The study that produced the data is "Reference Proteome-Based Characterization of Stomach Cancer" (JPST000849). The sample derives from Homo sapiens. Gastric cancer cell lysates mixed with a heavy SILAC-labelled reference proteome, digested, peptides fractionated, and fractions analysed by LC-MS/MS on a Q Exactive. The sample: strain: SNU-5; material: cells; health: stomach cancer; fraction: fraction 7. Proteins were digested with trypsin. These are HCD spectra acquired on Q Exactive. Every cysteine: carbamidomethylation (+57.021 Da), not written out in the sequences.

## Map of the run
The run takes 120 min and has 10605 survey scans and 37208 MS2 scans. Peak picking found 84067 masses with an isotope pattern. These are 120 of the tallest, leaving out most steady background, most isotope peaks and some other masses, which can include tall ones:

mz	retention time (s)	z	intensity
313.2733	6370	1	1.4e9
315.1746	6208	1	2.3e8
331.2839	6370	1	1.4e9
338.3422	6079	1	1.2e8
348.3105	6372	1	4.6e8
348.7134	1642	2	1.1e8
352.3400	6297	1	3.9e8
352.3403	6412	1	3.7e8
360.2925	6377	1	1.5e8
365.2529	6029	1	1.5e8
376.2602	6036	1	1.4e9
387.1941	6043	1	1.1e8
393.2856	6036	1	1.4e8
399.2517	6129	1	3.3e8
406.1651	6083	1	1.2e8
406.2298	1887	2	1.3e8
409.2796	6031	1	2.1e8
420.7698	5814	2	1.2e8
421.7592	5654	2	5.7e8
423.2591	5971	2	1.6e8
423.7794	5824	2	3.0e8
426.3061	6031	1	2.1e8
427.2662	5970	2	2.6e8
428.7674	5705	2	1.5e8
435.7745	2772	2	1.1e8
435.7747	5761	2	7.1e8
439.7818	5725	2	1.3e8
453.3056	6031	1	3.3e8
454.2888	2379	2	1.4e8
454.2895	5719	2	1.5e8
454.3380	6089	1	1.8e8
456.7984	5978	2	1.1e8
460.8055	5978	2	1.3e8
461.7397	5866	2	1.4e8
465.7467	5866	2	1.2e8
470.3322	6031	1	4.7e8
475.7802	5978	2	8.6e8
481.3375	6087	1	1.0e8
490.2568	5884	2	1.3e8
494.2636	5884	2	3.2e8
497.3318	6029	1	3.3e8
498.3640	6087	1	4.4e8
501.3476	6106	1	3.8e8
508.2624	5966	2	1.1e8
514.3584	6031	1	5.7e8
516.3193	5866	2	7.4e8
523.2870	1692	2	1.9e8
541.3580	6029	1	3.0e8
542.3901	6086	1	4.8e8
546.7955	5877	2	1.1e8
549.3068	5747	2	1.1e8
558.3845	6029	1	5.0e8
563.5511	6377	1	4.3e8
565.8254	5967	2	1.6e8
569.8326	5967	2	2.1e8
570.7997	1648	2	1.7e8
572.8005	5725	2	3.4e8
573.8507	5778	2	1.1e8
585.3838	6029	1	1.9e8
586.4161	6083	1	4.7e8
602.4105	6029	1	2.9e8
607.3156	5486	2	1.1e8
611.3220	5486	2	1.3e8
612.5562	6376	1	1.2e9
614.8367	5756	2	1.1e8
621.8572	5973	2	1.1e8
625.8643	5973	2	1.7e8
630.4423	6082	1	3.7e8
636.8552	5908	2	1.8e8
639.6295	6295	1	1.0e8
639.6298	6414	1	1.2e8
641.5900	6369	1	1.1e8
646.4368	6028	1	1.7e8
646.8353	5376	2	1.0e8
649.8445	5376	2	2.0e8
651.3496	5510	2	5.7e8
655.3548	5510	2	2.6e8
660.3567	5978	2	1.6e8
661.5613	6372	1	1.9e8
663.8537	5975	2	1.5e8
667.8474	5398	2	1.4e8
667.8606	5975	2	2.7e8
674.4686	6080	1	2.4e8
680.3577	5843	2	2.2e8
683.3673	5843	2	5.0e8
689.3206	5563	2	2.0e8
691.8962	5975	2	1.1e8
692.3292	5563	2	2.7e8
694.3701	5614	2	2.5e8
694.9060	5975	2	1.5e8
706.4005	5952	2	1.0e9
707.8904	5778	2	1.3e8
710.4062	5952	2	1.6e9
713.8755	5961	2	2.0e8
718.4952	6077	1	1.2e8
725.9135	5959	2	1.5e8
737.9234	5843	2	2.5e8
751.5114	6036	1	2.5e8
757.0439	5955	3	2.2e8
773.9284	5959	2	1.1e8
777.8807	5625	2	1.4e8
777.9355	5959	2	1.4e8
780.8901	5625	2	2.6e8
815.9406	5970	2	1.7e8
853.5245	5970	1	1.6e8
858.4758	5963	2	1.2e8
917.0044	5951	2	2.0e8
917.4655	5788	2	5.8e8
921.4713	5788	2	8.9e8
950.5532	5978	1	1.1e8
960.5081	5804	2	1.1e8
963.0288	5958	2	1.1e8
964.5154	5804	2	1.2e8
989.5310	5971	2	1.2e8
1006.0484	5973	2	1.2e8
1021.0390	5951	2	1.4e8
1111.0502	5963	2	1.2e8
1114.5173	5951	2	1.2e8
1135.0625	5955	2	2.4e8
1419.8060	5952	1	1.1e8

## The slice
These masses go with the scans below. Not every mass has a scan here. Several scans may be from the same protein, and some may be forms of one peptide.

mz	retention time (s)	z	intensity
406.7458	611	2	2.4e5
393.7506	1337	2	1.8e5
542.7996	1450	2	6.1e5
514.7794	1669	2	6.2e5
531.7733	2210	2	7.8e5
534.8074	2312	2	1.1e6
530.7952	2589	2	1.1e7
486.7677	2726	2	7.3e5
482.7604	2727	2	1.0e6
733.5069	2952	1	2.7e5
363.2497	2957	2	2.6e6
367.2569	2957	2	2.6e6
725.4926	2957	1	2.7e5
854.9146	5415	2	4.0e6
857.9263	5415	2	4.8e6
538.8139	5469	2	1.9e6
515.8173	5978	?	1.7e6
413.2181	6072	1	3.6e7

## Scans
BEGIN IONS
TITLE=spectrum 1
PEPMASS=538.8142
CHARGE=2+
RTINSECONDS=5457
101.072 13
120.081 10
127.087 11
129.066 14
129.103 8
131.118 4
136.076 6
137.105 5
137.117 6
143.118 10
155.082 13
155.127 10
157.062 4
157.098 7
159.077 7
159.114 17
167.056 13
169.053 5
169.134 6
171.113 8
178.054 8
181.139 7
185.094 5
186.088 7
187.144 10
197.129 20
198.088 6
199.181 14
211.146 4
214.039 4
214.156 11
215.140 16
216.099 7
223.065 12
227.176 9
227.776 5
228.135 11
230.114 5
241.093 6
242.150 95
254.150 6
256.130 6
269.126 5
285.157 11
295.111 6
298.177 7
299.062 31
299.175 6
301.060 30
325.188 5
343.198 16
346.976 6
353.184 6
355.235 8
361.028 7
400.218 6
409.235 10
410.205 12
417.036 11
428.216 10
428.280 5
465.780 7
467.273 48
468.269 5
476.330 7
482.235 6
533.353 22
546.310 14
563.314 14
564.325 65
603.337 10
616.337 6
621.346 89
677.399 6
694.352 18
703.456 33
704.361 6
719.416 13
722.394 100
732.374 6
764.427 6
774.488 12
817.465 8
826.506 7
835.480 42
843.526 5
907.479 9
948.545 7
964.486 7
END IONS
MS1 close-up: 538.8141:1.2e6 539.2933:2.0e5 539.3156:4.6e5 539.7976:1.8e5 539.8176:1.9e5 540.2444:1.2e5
Proposed sequence: GAILTGPPGTGK[+8.0142]
Match probability: 0.99
Alternatives: nothing close
From: Mitochondrial inner membrane m-AAA protease component AFG3L2 (AFG3L2, Q9Y4W6)
Fragment ions:
mz,ion
155.127,y(1)+
467.273,y(5)+
564.325,y(6)+
621.346,y(7)+
722.394,y(8)+
835.480,y(9)+
129.066,b(2)+
242.150,b(3)+
355.235,b(4)+
764.427,b(9)+
137.117,y(1)-H2O+
546.310,y(6)-H2O+
603.337,y(7)-H2O+
353.184,y(8)-NH3++
817.465,y(9)-H2O+
409.235,y(9)-H2O++
465.780,y(10)-H2O++
101.072,a(2)+
214.156,a(3)+
127.087,GP-CO internal
155.082,GP internal
159.077,TG internal
187.144,LT-CO internal
197.129,LT-H2O internal
198.088,GTG-H2O internal
199.181,IL-CO internal
215.140,LT internal
216.099,GTG internal
227.176,IL internal
256.130,TGP internal
410.205,PPGTG internal

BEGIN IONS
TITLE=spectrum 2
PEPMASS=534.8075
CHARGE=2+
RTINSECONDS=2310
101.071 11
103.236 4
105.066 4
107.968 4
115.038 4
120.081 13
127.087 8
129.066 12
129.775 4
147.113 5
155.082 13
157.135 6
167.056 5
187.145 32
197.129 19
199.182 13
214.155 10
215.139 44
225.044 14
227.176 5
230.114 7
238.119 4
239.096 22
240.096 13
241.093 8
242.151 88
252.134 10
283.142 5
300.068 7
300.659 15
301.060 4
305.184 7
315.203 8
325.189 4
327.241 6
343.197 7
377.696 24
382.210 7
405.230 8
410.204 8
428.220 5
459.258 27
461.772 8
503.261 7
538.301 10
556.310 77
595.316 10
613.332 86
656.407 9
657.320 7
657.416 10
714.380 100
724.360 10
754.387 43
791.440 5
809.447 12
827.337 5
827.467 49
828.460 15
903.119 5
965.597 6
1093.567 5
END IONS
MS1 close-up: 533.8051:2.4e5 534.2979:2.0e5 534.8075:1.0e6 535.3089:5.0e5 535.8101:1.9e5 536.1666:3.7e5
Compared with scan 1, this peptide measures about 8.01 Da lighter. Shared peaks include scan 1's b(2)+ and b(3)+. Moved by the same mass: that scan's y(1)+ to 147.113, y(5)+ to 459.258, y(6)+ to 556.310, y(7)+ to 613.332, y(8)+ to 714.380.
Proposed sequence: GAILTGPPGTGK
Match probability: 0.99
Alternatives: nothing close
From: Mitochondrial inner membrane m-AAA protease component AFG3L2 (AFG3L2, Q9Y4W6)
Fragment ions:
mz,ion
147.113,y(1)+
305.184,y(3)+
459.258,y(5)+
556.310,y(6)+
613.332,y(7)+
714.380,y(8)+
827.467,y(9)+
129.066,b(2)+
242.151,b(3)+
538.301,y(6)-H2O+
595.316,y(7)-H2O+
809.447,y(9)-H2O+
405.230,y(9)-H2O++
461.772,y(10)-H2O++
101.071,a(2)+
214.155,a(3)+
127.087,GP-CO internal
155.082,GP internal
187.145,LT-CO internal
197.129,LT-H2O internal
199.182,IL-CO internal
215.139,LT internal
227.176,IL internal
252.134,GPP internal
410.204,PPGTG internal

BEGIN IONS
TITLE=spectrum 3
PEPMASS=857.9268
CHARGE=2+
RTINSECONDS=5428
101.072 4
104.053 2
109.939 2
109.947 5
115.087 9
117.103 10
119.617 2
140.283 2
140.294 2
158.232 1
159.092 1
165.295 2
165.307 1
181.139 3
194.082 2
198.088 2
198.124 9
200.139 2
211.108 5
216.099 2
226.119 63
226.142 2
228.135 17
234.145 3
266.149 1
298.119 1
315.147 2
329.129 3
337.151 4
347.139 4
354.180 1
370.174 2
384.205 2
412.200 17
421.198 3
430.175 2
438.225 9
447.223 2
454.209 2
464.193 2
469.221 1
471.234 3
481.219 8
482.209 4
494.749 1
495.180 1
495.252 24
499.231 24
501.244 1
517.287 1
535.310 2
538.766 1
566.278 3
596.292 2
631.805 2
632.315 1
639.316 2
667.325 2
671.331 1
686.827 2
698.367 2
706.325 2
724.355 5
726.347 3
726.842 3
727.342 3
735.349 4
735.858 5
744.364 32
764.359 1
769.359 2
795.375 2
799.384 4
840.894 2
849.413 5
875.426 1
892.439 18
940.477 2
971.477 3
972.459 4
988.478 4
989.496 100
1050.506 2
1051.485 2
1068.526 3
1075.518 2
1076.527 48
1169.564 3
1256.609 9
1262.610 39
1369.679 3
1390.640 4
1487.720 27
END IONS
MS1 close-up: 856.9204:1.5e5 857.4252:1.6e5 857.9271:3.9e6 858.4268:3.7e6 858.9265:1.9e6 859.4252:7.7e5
Proposed sequence: VQPQWSPPAGTQPCR[+6.0201]
Match probability: 0.99
Alternatives: nothing close
From: Cysteine--tRNA ligase, cytoplasmic (CARS1, P49589)
Fragment ions:
mz,ion
181.139,y(1)+
438.225,y(3)+
566.278,y(4)+
667.325,y(5)+
724.355,y(6)+
892.439,y(8)+
989.496,y(9)+
495.252,y(9)++
1076.527,y(10)+
538.766,y(10)++
1262.610,y(11)+
631.805,y(11)++
1487.720,y(13)+
744.364,y(13)++
228.135,b(2)+
639.316,b(5)+
726.347,b(6)+
421.198,y(3)-NH3+
875.426,y(8)-NH3+
971.477,y(9)-H2O+
972.459,y(9)-NH3+
686.827,y(12)-H2O++
735.349,y(13)-H2O++
735.858,y(13)-NH3++
799.384,y(14)-H2O++
211.108,b(2)-NH3+
200.139,a(2)+
698.367,a(6)+
849.413,parent-NH3++
198.124,QP-CO internal
226.119,QP internal
266.149,PPA internal
315.147,QW internal
354.180,QPQ internal
412.200,PQW internal
499.231,PQWS internal
101.072,imm Q
159.092,imm W

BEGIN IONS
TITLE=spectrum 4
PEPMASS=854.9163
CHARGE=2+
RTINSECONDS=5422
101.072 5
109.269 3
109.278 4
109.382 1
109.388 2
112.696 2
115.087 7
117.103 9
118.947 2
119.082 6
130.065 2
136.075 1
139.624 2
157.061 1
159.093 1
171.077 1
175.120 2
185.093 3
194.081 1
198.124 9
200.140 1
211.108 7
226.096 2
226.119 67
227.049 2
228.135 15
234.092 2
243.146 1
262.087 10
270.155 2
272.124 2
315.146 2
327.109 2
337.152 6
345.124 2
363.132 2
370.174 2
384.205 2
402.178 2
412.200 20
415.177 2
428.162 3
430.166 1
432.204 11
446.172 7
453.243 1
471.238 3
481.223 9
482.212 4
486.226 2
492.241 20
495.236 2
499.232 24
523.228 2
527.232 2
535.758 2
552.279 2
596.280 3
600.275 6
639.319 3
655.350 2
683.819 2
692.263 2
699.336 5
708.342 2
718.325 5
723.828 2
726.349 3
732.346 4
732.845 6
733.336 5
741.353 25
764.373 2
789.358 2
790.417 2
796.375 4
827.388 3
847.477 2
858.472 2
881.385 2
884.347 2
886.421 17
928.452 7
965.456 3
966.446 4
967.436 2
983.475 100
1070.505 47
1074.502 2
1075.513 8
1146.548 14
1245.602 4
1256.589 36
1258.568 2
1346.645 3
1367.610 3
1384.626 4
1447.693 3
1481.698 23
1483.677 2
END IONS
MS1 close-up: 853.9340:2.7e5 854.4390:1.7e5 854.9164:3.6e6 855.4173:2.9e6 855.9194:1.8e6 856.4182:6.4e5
Against scan 3, the neutral mass is about 6.02 Da lighter. Recurring here: scan 3's b(2)+, b(5)+ and b(6)+. Moved by the same mass: that scan's y(1)+ to 175.120, y(3)+ to 432.204, y(6)+ to 718.325, y(8)+ to 886.421, y(9)+ to 983.475.
Proposed sequence: VQPQWSPPAGTQPCR
Match probability: 0.99
Alternatives: nothing close
From: Cysteine--tRNA ligase, cytoplasmic (CARS1, P49589)
Fragment ions:
mz,ion
175.120,y(1)+
432.204,y(3)+
718.325,y(6)+
789.358,y(7)+
886.421,y(8)+
983.475,y(9)+
492.241,y(9)++
1070.505,y(10)+
535.758,y(10)++
1256.589,y(11)+
1384.626,y(12)+
1481.698,y(13)+
741.353,y(13)++
228.135,b(2)+
453.243,b(4)+
639.319,b(5)+
726.349,b(6)+
415.177,y(3)-NH3+
965.456,y(9)-H2O+
966.446,y(9)-NH3+
1367.610,y(12)-NH3+
683.819,y(12)-H2O++
732.346,y(13)-H2O++
732.845,y(13)-NH3++
796.375,y(14)-H2O++
211.108,b(2)-NH3+
708.342,b(6)-H2O+
200.140,a(2)+
185.093,SP internal
198.124,QP-CO internal
226.119,QP internal
315.146,QW internal
402.178,QWS internal
412.200,PQW internal
499.232,PQWS internal
552.279,PPAGTQ internal
596.280,PQWSP internal
101.072,imm Q
159.093,imm W

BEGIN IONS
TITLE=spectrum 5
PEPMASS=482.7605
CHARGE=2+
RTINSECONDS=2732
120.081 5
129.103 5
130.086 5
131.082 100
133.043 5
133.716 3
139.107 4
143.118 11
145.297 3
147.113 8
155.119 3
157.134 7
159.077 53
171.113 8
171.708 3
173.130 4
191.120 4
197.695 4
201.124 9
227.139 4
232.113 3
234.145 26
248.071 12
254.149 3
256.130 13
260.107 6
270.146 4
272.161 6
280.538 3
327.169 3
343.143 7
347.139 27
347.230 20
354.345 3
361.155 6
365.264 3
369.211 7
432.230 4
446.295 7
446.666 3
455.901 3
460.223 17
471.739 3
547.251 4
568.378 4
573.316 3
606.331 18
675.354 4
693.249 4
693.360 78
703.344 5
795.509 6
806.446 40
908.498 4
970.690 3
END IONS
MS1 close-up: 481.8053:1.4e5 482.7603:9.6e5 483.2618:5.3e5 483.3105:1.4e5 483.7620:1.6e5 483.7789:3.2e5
Proposed sequence: SALSCVISK
Match probability: 0.99
Alternatives: nothing close
From: Tyrosine-protein kinase BAZ1B (BAZ1B, Q9UIG0)
Fragment ions:
mz,ion
147.113,y(1)+
234.145,y(2)+
347.230,y(3)+
446.295,y(4)+
606.331,y(5)+
693.360,y(6)+
806.446,y(7)+
159.077,b(2)+
272.161,b(3)+
129.103,y(1)-H2O+
130.086,y(1)-NH3+
675.354,y(6)-H2O+
254.149,b(3)-H2O+
131.082,a(2)+
173.130,LS-CO internal
201.124,LS internal
232.113,CV-CO internal
248.071,SC internal
260.107,CV internal
343.143,LSC-H2O internal
347.139,SCV internal
361.155,LSC internal
460.223,LSCV internal
133.043,imm C(cam)

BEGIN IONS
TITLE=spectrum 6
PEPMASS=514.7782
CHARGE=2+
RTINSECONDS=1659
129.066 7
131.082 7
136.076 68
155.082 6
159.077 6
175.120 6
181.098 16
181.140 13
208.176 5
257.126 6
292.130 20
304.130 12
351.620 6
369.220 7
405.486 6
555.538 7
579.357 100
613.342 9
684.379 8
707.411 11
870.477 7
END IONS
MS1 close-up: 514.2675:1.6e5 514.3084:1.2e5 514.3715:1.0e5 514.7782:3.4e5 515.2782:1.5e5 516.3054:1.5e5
Proposed sequence: GTYQPLSTR[+6.0201]
Match probability: 0.99
Alternatives: nothing close
From: WD repeat-containing protein 46 (WDR46, O15213)
Fragment ions:
mz,ion
181.140,y(1)+
369.220,y(3)+
579.357,y(5)+
707.411,y(6)+
870.477,y(7)+
159.077,b(2)+
304.130,b(3)-H2O+
131.082,a(2)+
292.130,YQ internal
136.076,imm Y

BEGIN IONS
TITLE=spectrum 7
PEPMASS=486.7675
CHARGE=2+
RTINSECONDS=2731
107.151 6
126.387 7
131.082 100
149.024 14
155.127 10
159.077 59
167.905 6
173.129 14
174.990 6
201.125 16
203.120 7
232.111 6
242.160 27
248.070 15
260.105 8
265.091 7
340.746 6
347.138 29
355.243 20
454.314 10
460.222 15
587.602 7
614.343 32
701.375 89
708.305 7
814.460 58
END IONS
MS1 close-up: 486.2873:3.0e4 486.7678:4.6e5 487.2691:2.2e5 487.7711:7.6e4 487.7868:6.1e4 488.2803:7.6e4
Against scan 5, this peptide measures about 8.01 Da heavier. Recurring here: that scan's b(2)+. Shifted by that mass: that scan's y(1)+ to 155.127, y(2)+ to 242.160, y(3)+ to 355.243, y(4)+ to 454.314, y(5)+ to 614.343.
Proposed sequence: SALSCVISK[+8.0142]
Match probability: 0.99
Alternatives: nothing close
From: Tyrosine-protein kinase BAZ1B (BAZ1B, Q9UIG0)
Fragment ions:
mz,ion
155.127,y(1)+
242.160,y(2)+
355.243,y(3)+
454.314,y(4)+
614.343,y(5)+
701.375,y(6)+
814.460,y(7)+
159.077,b(2)+
131.082,a(2)+
173.129,LS-CO internal
201.125,LS internal
232.111,CV-CO internal
248.070,SC internal
260.105,CV internal
347.138,SCV internal
460.222,LSCV internal

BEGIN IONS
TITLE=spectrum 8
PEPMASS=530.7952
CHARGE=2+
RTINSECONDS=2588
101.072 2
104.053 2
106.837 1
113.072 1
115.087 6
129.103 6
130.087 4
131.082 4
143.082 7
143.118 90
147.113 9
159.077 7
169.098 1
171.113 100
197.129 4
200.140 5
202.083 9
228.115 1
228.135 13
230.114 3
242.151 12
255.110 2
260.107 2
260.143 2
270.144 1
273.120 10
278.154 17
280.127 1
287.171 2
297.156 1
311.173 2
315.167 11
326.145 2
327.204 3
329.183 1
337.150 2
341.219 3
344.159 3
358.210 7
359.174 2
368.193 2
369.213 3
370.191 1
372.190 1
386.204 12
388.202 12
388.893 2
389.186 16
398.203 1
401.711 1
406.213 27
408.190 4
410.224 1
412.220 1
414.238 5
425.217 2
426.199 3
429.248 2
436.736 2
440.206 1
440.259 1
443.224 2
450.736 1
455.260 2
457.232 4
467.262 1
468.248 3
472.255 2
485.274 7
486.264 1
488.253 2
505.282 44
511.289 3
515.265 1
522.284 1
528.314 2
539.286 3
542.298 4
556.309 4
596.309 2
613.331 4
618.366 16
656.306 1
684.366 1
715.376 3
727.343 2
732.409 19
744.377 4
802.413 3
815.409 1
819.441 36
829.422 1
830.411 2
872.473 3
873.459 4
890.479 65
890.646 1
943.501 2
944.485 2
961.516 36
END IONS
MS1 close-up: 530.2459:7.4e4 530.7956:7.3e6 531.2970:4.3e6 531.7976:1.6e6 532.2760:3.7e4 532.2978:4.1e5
Proposed sequence: VAASNIVQMK
Match probability: 0.99
Alternatives: nothing close
From: Proteasome subunit beta type-2 (PSMB2, P49721)
Fragment ions:
mz,ion
147.113,y(1)+
278.154,y(2)+
406.213,y(3)+
505.282,y(4)+
618.366,y(5)+
732.409,y(6)+
819.441,y(7)+
410.224,y(7)++
890.479,y(8)+
961.516,y(9)+
171.113,b(2)+
242.151,b(3)+
329.183,b(4)+
443.224,b(5)+
556.309,b(6)+
129.103,y(1)-H2O+
130.087,y(1)-NH3+
260.143,y(2)-H2O+
388.202,y(3)-H2O+
389.186,y(3)-NH3+
488.253,y(4)-NH3+
715.376,y(6)-NH3+
802.413,y(7)-NH3+
401.711,y(7)-NH3++
872.473,y(8)-H2O+
873.459,y(8)-NH3+
436.736,y(8)-H2O++
943.501,y(9)-H2O+
944.485,y(9)-NH3+
472.255,y(9)-H2O++
311.173,b(4)-H2O+
425.217,b(5)-H2O+
426.199,b(5)-NH3+
539.286,b(6)-NH3+
143.118,a(2)+
528.314,a(6)+
522.284,parent-NH3++
115.087,AA-CO internal
131.082,AS-CO internal
143.082,AA internal
159.077,AS internal
200.140,NI-CO internal
202.083,SN internal
228.135,NI internal
230.114,AAS internal
255.110,ASN-H2O internal
260.107,QM internal
273.120,ASN internal
297.156,SNI-H2O internal
315.167,SNI internal
327.204,NIV internal
341.219,IVQ internal
344.159,AASN internal
359.174,VQM internal
386.204,ASNI internal
414.238,SNIV internal
455.260,NIVQ internal
101.072,imm Q
104.053,imm M

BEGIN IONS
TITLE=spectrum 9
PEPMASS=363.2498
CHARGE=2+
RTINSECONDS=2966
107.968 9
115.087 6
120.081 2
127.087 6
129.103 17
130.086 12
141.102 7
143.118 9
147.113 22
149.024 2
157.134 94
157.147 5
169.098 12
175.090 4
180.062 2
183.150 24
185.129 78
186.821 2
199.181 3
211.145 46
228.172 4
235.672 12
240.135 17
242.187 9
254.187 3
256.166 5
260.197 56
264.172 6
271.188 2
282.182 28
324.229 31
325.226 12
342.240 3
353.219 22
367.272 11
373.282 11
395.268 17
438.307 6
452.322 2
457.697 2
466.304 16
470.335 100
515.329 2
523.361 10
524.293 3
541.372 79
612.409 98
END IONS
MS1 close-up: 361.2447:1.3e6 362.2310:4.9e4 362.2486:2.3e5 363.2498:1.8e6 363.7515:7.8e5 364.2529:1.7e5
Proposed sequence: LAAPLLK
Match probability: 0.99
Alternatives: nothing close
From: Delta-1-pyrroline-5-carboxylate synthase (ALDH18A1, P54886)
Fragment ions:
mz,ion
147.113,y(1)+
260.197,y(2)+
373.282,y(3)+
470.335,y(4)+
235.672,y(4)++
541.372,y(5)+
271.188,y(5)++
612.409,y(6)+
185.129,b(2)+
256.166,b(3)+
353.219,b(4)+
466.304,b(5)+
129.103,y(1)-H2O+
130.086,y(1)-NH3+
242.187,y(2)-H2O+
452.322,y(4)-H2O+
157.134,a(2)+
228.172,a(3)+
325.226,a(4)+
438.307,a(5)+
141.102,AP-CO internal
169.098,AP internal
183.150,PL-CO internal
211.145,PL internal
240.135,AAP internal
282.182,APL internal
324.229,PLL internal
395.268,APLL internal

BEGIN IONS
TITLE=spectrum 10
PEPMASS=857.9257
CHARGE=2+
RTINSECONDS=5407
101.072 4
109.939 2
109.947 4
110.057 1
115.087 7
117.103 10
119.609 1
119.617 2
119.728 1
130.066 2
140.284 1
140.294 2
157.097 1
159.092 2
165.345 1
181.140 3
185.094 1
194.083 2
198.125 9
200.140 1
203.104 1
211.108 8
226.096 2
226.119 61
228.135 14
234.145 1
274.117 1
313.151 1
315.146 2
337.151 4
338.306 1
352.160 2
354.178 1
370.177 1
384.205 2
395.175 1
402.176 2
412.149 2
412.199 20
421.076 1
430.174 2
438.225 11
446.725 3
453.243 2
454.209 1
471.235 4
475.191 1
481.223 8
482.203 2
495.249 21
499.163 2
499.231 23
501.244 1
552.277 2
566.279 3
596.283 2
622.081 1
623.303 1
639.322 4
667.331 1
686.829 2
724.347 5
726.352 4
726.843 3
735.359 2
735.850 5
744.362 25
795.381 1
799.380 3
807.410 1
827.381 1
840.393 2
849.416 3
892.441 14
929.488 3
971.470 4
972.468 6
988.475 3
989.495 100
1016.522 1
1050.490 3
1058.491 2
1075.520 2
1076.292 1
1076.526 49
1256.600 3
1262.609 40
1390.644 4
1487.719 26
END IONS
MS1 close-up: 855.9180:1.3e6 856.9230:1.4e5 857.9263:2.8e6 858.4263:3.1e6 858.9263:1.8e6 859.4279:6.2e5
The same precursor as scan 3 and at about the same time. The peaks in common include scan 3's y(6)+, y(8)+, y(9)+, y(9)++, y(10)+, y(11)+, y(13)+ and y(13)++.
Proposed sequence: VQPQWSPPAGTQPCR[+6.0201]
Match probability: 0.99
Alternatives: nothing close
From: Cysteine--tRNA ligase, cytoplasmic (CARS1, P49589)
Fragment ions:
mz,ion
181.140,y(1)+
438.225,y(3)+
566.279,y(4)+
667.331,y(5)+
724.347,y(6)+
795.381,y(7)+
892.441,y(8)+
446.725,y(8)++
989.495,y(9)+
495.249,y(9)++
1076.526,y(10)+
1262.609,y(11)+
1390.644,y(12)+
1487.719,y(13)+
744.362,y(13)++
228.135,b(2)+
453.243,b(4)+
639.322,b(5)+
726.352,b(6)+
971.470,y(9)-H2O+
972.468,y(9)-NH3+
623.303,y(11)-NH3++
686.829,y(12)-H2O++
735.359,y(13)-H2O++
735.850,y(13)-NH3++
799.380,y(14)-H2O++
211.108,b(2)-NH3+
200.140,a(2)+
849.416,parent-NH3++
157.097,SP-CO internal
185.094,SP internal
198.125,QP-CO internal
226.119,QP internal
274.117,WS internal
315.146,QW internal
354.178,QPQ internal
402.176,QWS internal
412.199,PQW internal
499.231,PQWS internal
552.277,PPAGTQ internal
596.283,PQWSP internal
101.072,imm Q
159.092,imm W

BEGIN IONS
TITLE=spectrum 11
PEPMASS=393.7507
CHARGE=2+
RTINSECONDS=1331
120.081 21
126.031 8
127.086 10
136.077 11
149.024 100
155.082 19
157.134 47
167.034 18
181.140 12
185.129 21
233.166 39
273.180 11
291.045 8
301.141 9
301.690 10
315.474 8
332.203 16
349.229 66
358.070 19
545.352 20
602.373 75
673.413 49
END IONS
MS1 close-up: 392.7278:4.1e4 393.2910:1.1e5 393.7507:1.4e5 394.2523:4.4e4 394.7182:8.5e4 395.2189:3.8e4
Proposed sequence: LAGPVPAR[+6.0201]
Match probability: 0.99
Alternatives: nothing close
From: Dynein axonemal assembly factor 5 (DNAAF5, Q86Y56)
Fragment ions:
mz,ion
181.140,y(1)+
349.229,y(3)+
545.352,y(5)+
273.180,y(5)++
602.373,y(6)+
301.690,y(6)++
673.413,y(7)+
185.129,b(2)+
332.203,y(3)-NH3+
157.134,a(2)+
127.086,GP-CO internal
155.082,GP internal

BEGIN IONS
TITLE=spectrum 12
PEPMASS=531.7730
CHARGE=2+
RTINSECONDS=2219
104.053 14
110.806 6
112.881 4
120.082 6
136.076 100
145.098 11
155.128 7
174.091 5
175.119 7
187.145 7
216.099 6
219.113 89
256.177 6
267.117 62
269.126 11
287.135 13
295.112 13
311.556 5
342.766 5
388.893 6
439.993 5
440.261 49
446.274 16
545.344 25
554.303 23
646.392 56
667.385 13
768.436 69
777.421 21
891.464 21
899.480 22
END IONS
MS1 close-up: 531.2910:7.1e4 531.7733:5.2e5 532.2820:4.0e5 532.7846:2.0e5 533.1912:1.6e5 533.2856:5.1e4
Proposed sequence: YMTLNPSTK[+8.0142]
Match probability: 0.99
Alternatives: nothing close
From: Tyrosine-protein kinase BAZ1B (BAZ1B, Q9UIG0)
Fragment ions:
mz,ion
155.128,y(1)+
256.177,y(2)+
440.261,y(4)+
554.303,y(5)+
667.385,y(6)+
768.436,y(7)+
899.480,y(8)+
295.112,b(2)+
267.117,a(2)+
104.053,imm M
136.076,imm Y

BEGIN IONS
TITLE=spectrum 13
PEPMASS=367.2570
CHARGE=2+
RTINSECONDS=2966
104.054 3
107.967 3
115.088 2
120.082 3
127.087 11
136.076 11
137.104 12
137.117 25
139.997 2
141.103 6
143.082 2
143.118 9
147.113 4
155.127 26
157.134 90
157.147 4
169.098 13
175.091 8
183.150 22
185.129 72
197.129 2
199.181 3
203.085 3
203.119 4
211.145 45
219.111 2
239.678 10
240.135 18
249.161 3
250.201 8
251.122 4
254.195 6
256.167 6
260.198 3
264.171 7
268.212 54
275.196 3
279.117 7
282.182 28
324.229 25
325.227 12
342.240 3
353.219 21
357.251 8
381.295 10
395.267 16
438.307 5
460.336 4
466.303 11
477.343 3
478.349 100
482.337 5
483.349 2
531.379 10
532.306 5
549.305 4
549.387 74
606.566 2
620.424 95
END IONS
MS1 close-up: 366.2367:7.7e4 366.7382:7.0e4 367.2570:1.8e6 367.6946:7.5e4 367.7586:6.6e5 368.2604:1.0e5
Relative to scan 9, the neutral mass is about 8.01 Da heavier. The peaks in common include that scan's b(2)+, b(3)+, b(4)+ and b(5)+. Shifted by that mass, divided by the ion's charge: scan 9's y(1)+ to 155.127, y(2)+ to 268.212, y(3)+ to 381.295, y(4)+ to 478.349, y(4)++ to 239.678.
Proposed sequence: LAAPLLK[+8.0142]
Match probability: 0.99
Alternatives: nothing close
From: Delta-1-pyrroline-5-carboxylate synthase (ALDH18A1, P54886)
Fragment ions:
mz,ion
155.127,y(1)+
268.212,y(2)+
381.295,y(3)+
478.349,y(4)+
239.678,y(4)++
549.387,y(5)+
275.196,y(5)++
620.424,y(6)+
185.129,b(2)+
256.167,b(3)+
353.219,b(4)+
466.303,b(5)+
137.117,y(1)-H2O+
250.201,y(2)-H2O+
460.336,y(4)-H2O+
157.134,a(2)+
438.307,a(5)+
115.088,AA-CO internal
141.103,AP-CO internal
143.082,AA internal
169.098,AP internal
183.150,PL-CO internal
211.145,PL internal
240.135,AAP internal
282.182,APL internal
324.229,PLL internal
395.267,APLL internal

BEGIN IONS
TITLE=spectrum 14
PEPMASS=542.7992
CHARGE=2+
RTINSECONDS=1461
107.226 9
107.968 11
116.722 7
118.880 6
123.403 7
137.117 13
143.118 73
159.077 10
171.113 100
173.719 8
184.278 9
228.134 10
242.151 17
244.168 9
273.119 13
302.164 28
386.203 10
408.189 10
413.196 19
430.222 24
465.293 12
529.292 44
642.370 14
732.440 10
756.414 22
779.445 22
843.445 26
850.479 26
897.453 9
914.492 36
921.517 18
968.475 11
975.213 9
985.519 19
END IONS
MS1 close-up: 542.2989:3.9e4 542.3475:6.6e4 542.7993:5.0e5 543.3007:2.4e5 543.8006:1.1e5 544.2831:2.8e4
Against scan 8, the neutral mass is about 24.01 Da heavier. Recurring here: scan 8's b(2)+ and b(3)+. Moved by the same mass: scan 8's y(2)+ to 302.164, y(3)+ to 430.222, y(4)+ to 529.292, y(5)+ to 642.370, y(6)+ to 756.414.
Proposed sequence: VAASNIVQM[+15.9949]K[+8.0142]
Match probability: 0.99
Alternatives: nothing close
From: Proteasome subunit beta type-2 (PSMB2, P49721)
Fragment ions:
mz,ion
302.164,y(2)+
430.222,y(3)+
529.292,y(4)+
642.370,y(5)+
756.414,y(6)+
843.445,y(7)+
914.492,y(8)+
985.519,y(9)+
171.113,b(2)+
242.151,b(3)+
137.117,y(1)-H2O+
413.196,y(3)-NH3+
465.293,y(4)-CH4SO+
897.453,y(8)-NH3+
143.118,a(2)+
159.077,AS internal
228.134,NI internal
273.119,ASN internal
386.203,ASNI internal

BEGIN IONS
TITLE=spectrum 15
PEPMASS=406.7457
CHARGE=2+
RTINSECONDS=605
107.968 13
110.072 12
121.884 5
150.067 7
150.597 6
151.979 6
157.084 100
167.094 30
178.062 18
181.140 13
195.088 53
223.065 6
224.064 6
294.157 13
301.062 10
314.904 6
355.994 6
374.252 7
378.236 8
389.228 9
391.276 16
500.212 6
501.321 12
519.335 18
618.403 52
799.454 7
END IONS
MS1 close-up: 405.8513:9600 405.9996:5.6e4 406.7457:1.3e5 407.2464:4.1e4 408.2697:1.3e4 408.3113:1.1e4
Proposed sequence: GHVQPIR[+6.0201]
Match probability: 0.99
Alternatives: nothing close
From: Putative ribosomal protein eS26-like (RPS26P11, Q5JNZ5) (or a close relative)
Fragment ions:
mz,ion
181.140,y(1)+
391.276,y(3)+
519.335,y(4)+
618.403,y(5)+
378.236,y(6)++
195.088,b(2)+
294.157,b(3)+
374.252,y(3)-NH3+
501.321,y(4)-H2O+
167.094,a(2)+
110.072,imm H

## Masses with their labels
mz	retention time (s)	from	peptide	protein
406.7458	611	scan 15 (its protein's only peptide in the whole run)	GHVQPIR[+6.0201]	RPS26P11 (or a close relative) (rests on one peptide)
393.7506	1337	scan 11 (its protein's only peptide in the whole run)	LAGPVPAR[+6.0201]	DNAAF5 (rests on one peptide)
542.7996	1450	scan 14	VAASNIVQM[+15.9949]K[+8.0142]	PSMB2
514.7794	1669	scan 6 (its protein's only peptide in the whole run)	GTYQPLSTR[+6.0201]	WDR46 (rests on one peptide)
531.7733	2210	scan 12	YMTLNPSTK[+8.0142]	BAZ1B
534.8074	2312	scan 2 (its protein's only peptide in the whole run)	GAILTGPPGTGK	AFG3L2 (rests on one peptide)
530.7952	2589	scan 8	VAASNIVQMK	PSMB2
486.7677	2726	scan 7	SALSCVISK[+8.0142]	BAZ1B
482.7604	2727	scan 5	SALSCVISK	BAZ1B
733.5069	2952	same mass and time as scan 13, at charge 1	LAAPLLK[+8.0142]	ALDH18A1
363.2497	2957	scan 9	LAAPLLK	ALDH18A1
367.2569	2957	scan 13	LAAPLLK[+8.0142]	ALDH18A1
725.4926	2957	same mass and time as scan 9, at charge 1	LAAPLLK	ALDH18A1
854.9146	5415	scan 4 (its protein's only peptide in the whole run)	VQPQWSPPAGTQPCR	CARS1 (rests on one peptide)
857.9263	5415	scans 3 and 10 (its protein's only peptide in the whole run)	VQPQWSPPAGTQPCR[+6.0201]	CARS1 (rests on one peptide)
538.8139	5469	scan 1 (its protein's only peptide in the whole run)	GAILTGPPGTGK[+8.0142]	AFG3L2 (rests on one peptide)
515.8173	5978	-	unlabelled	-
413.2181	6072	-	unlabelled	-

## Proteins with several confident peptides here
- Scans 5, 7 and 12: 2 peptides of Tyrosine-protein kinase BAZ1B (BAZ1B, Q9UIG0). These scans cover residues 298-306 and 493-501 of its 1483 residues.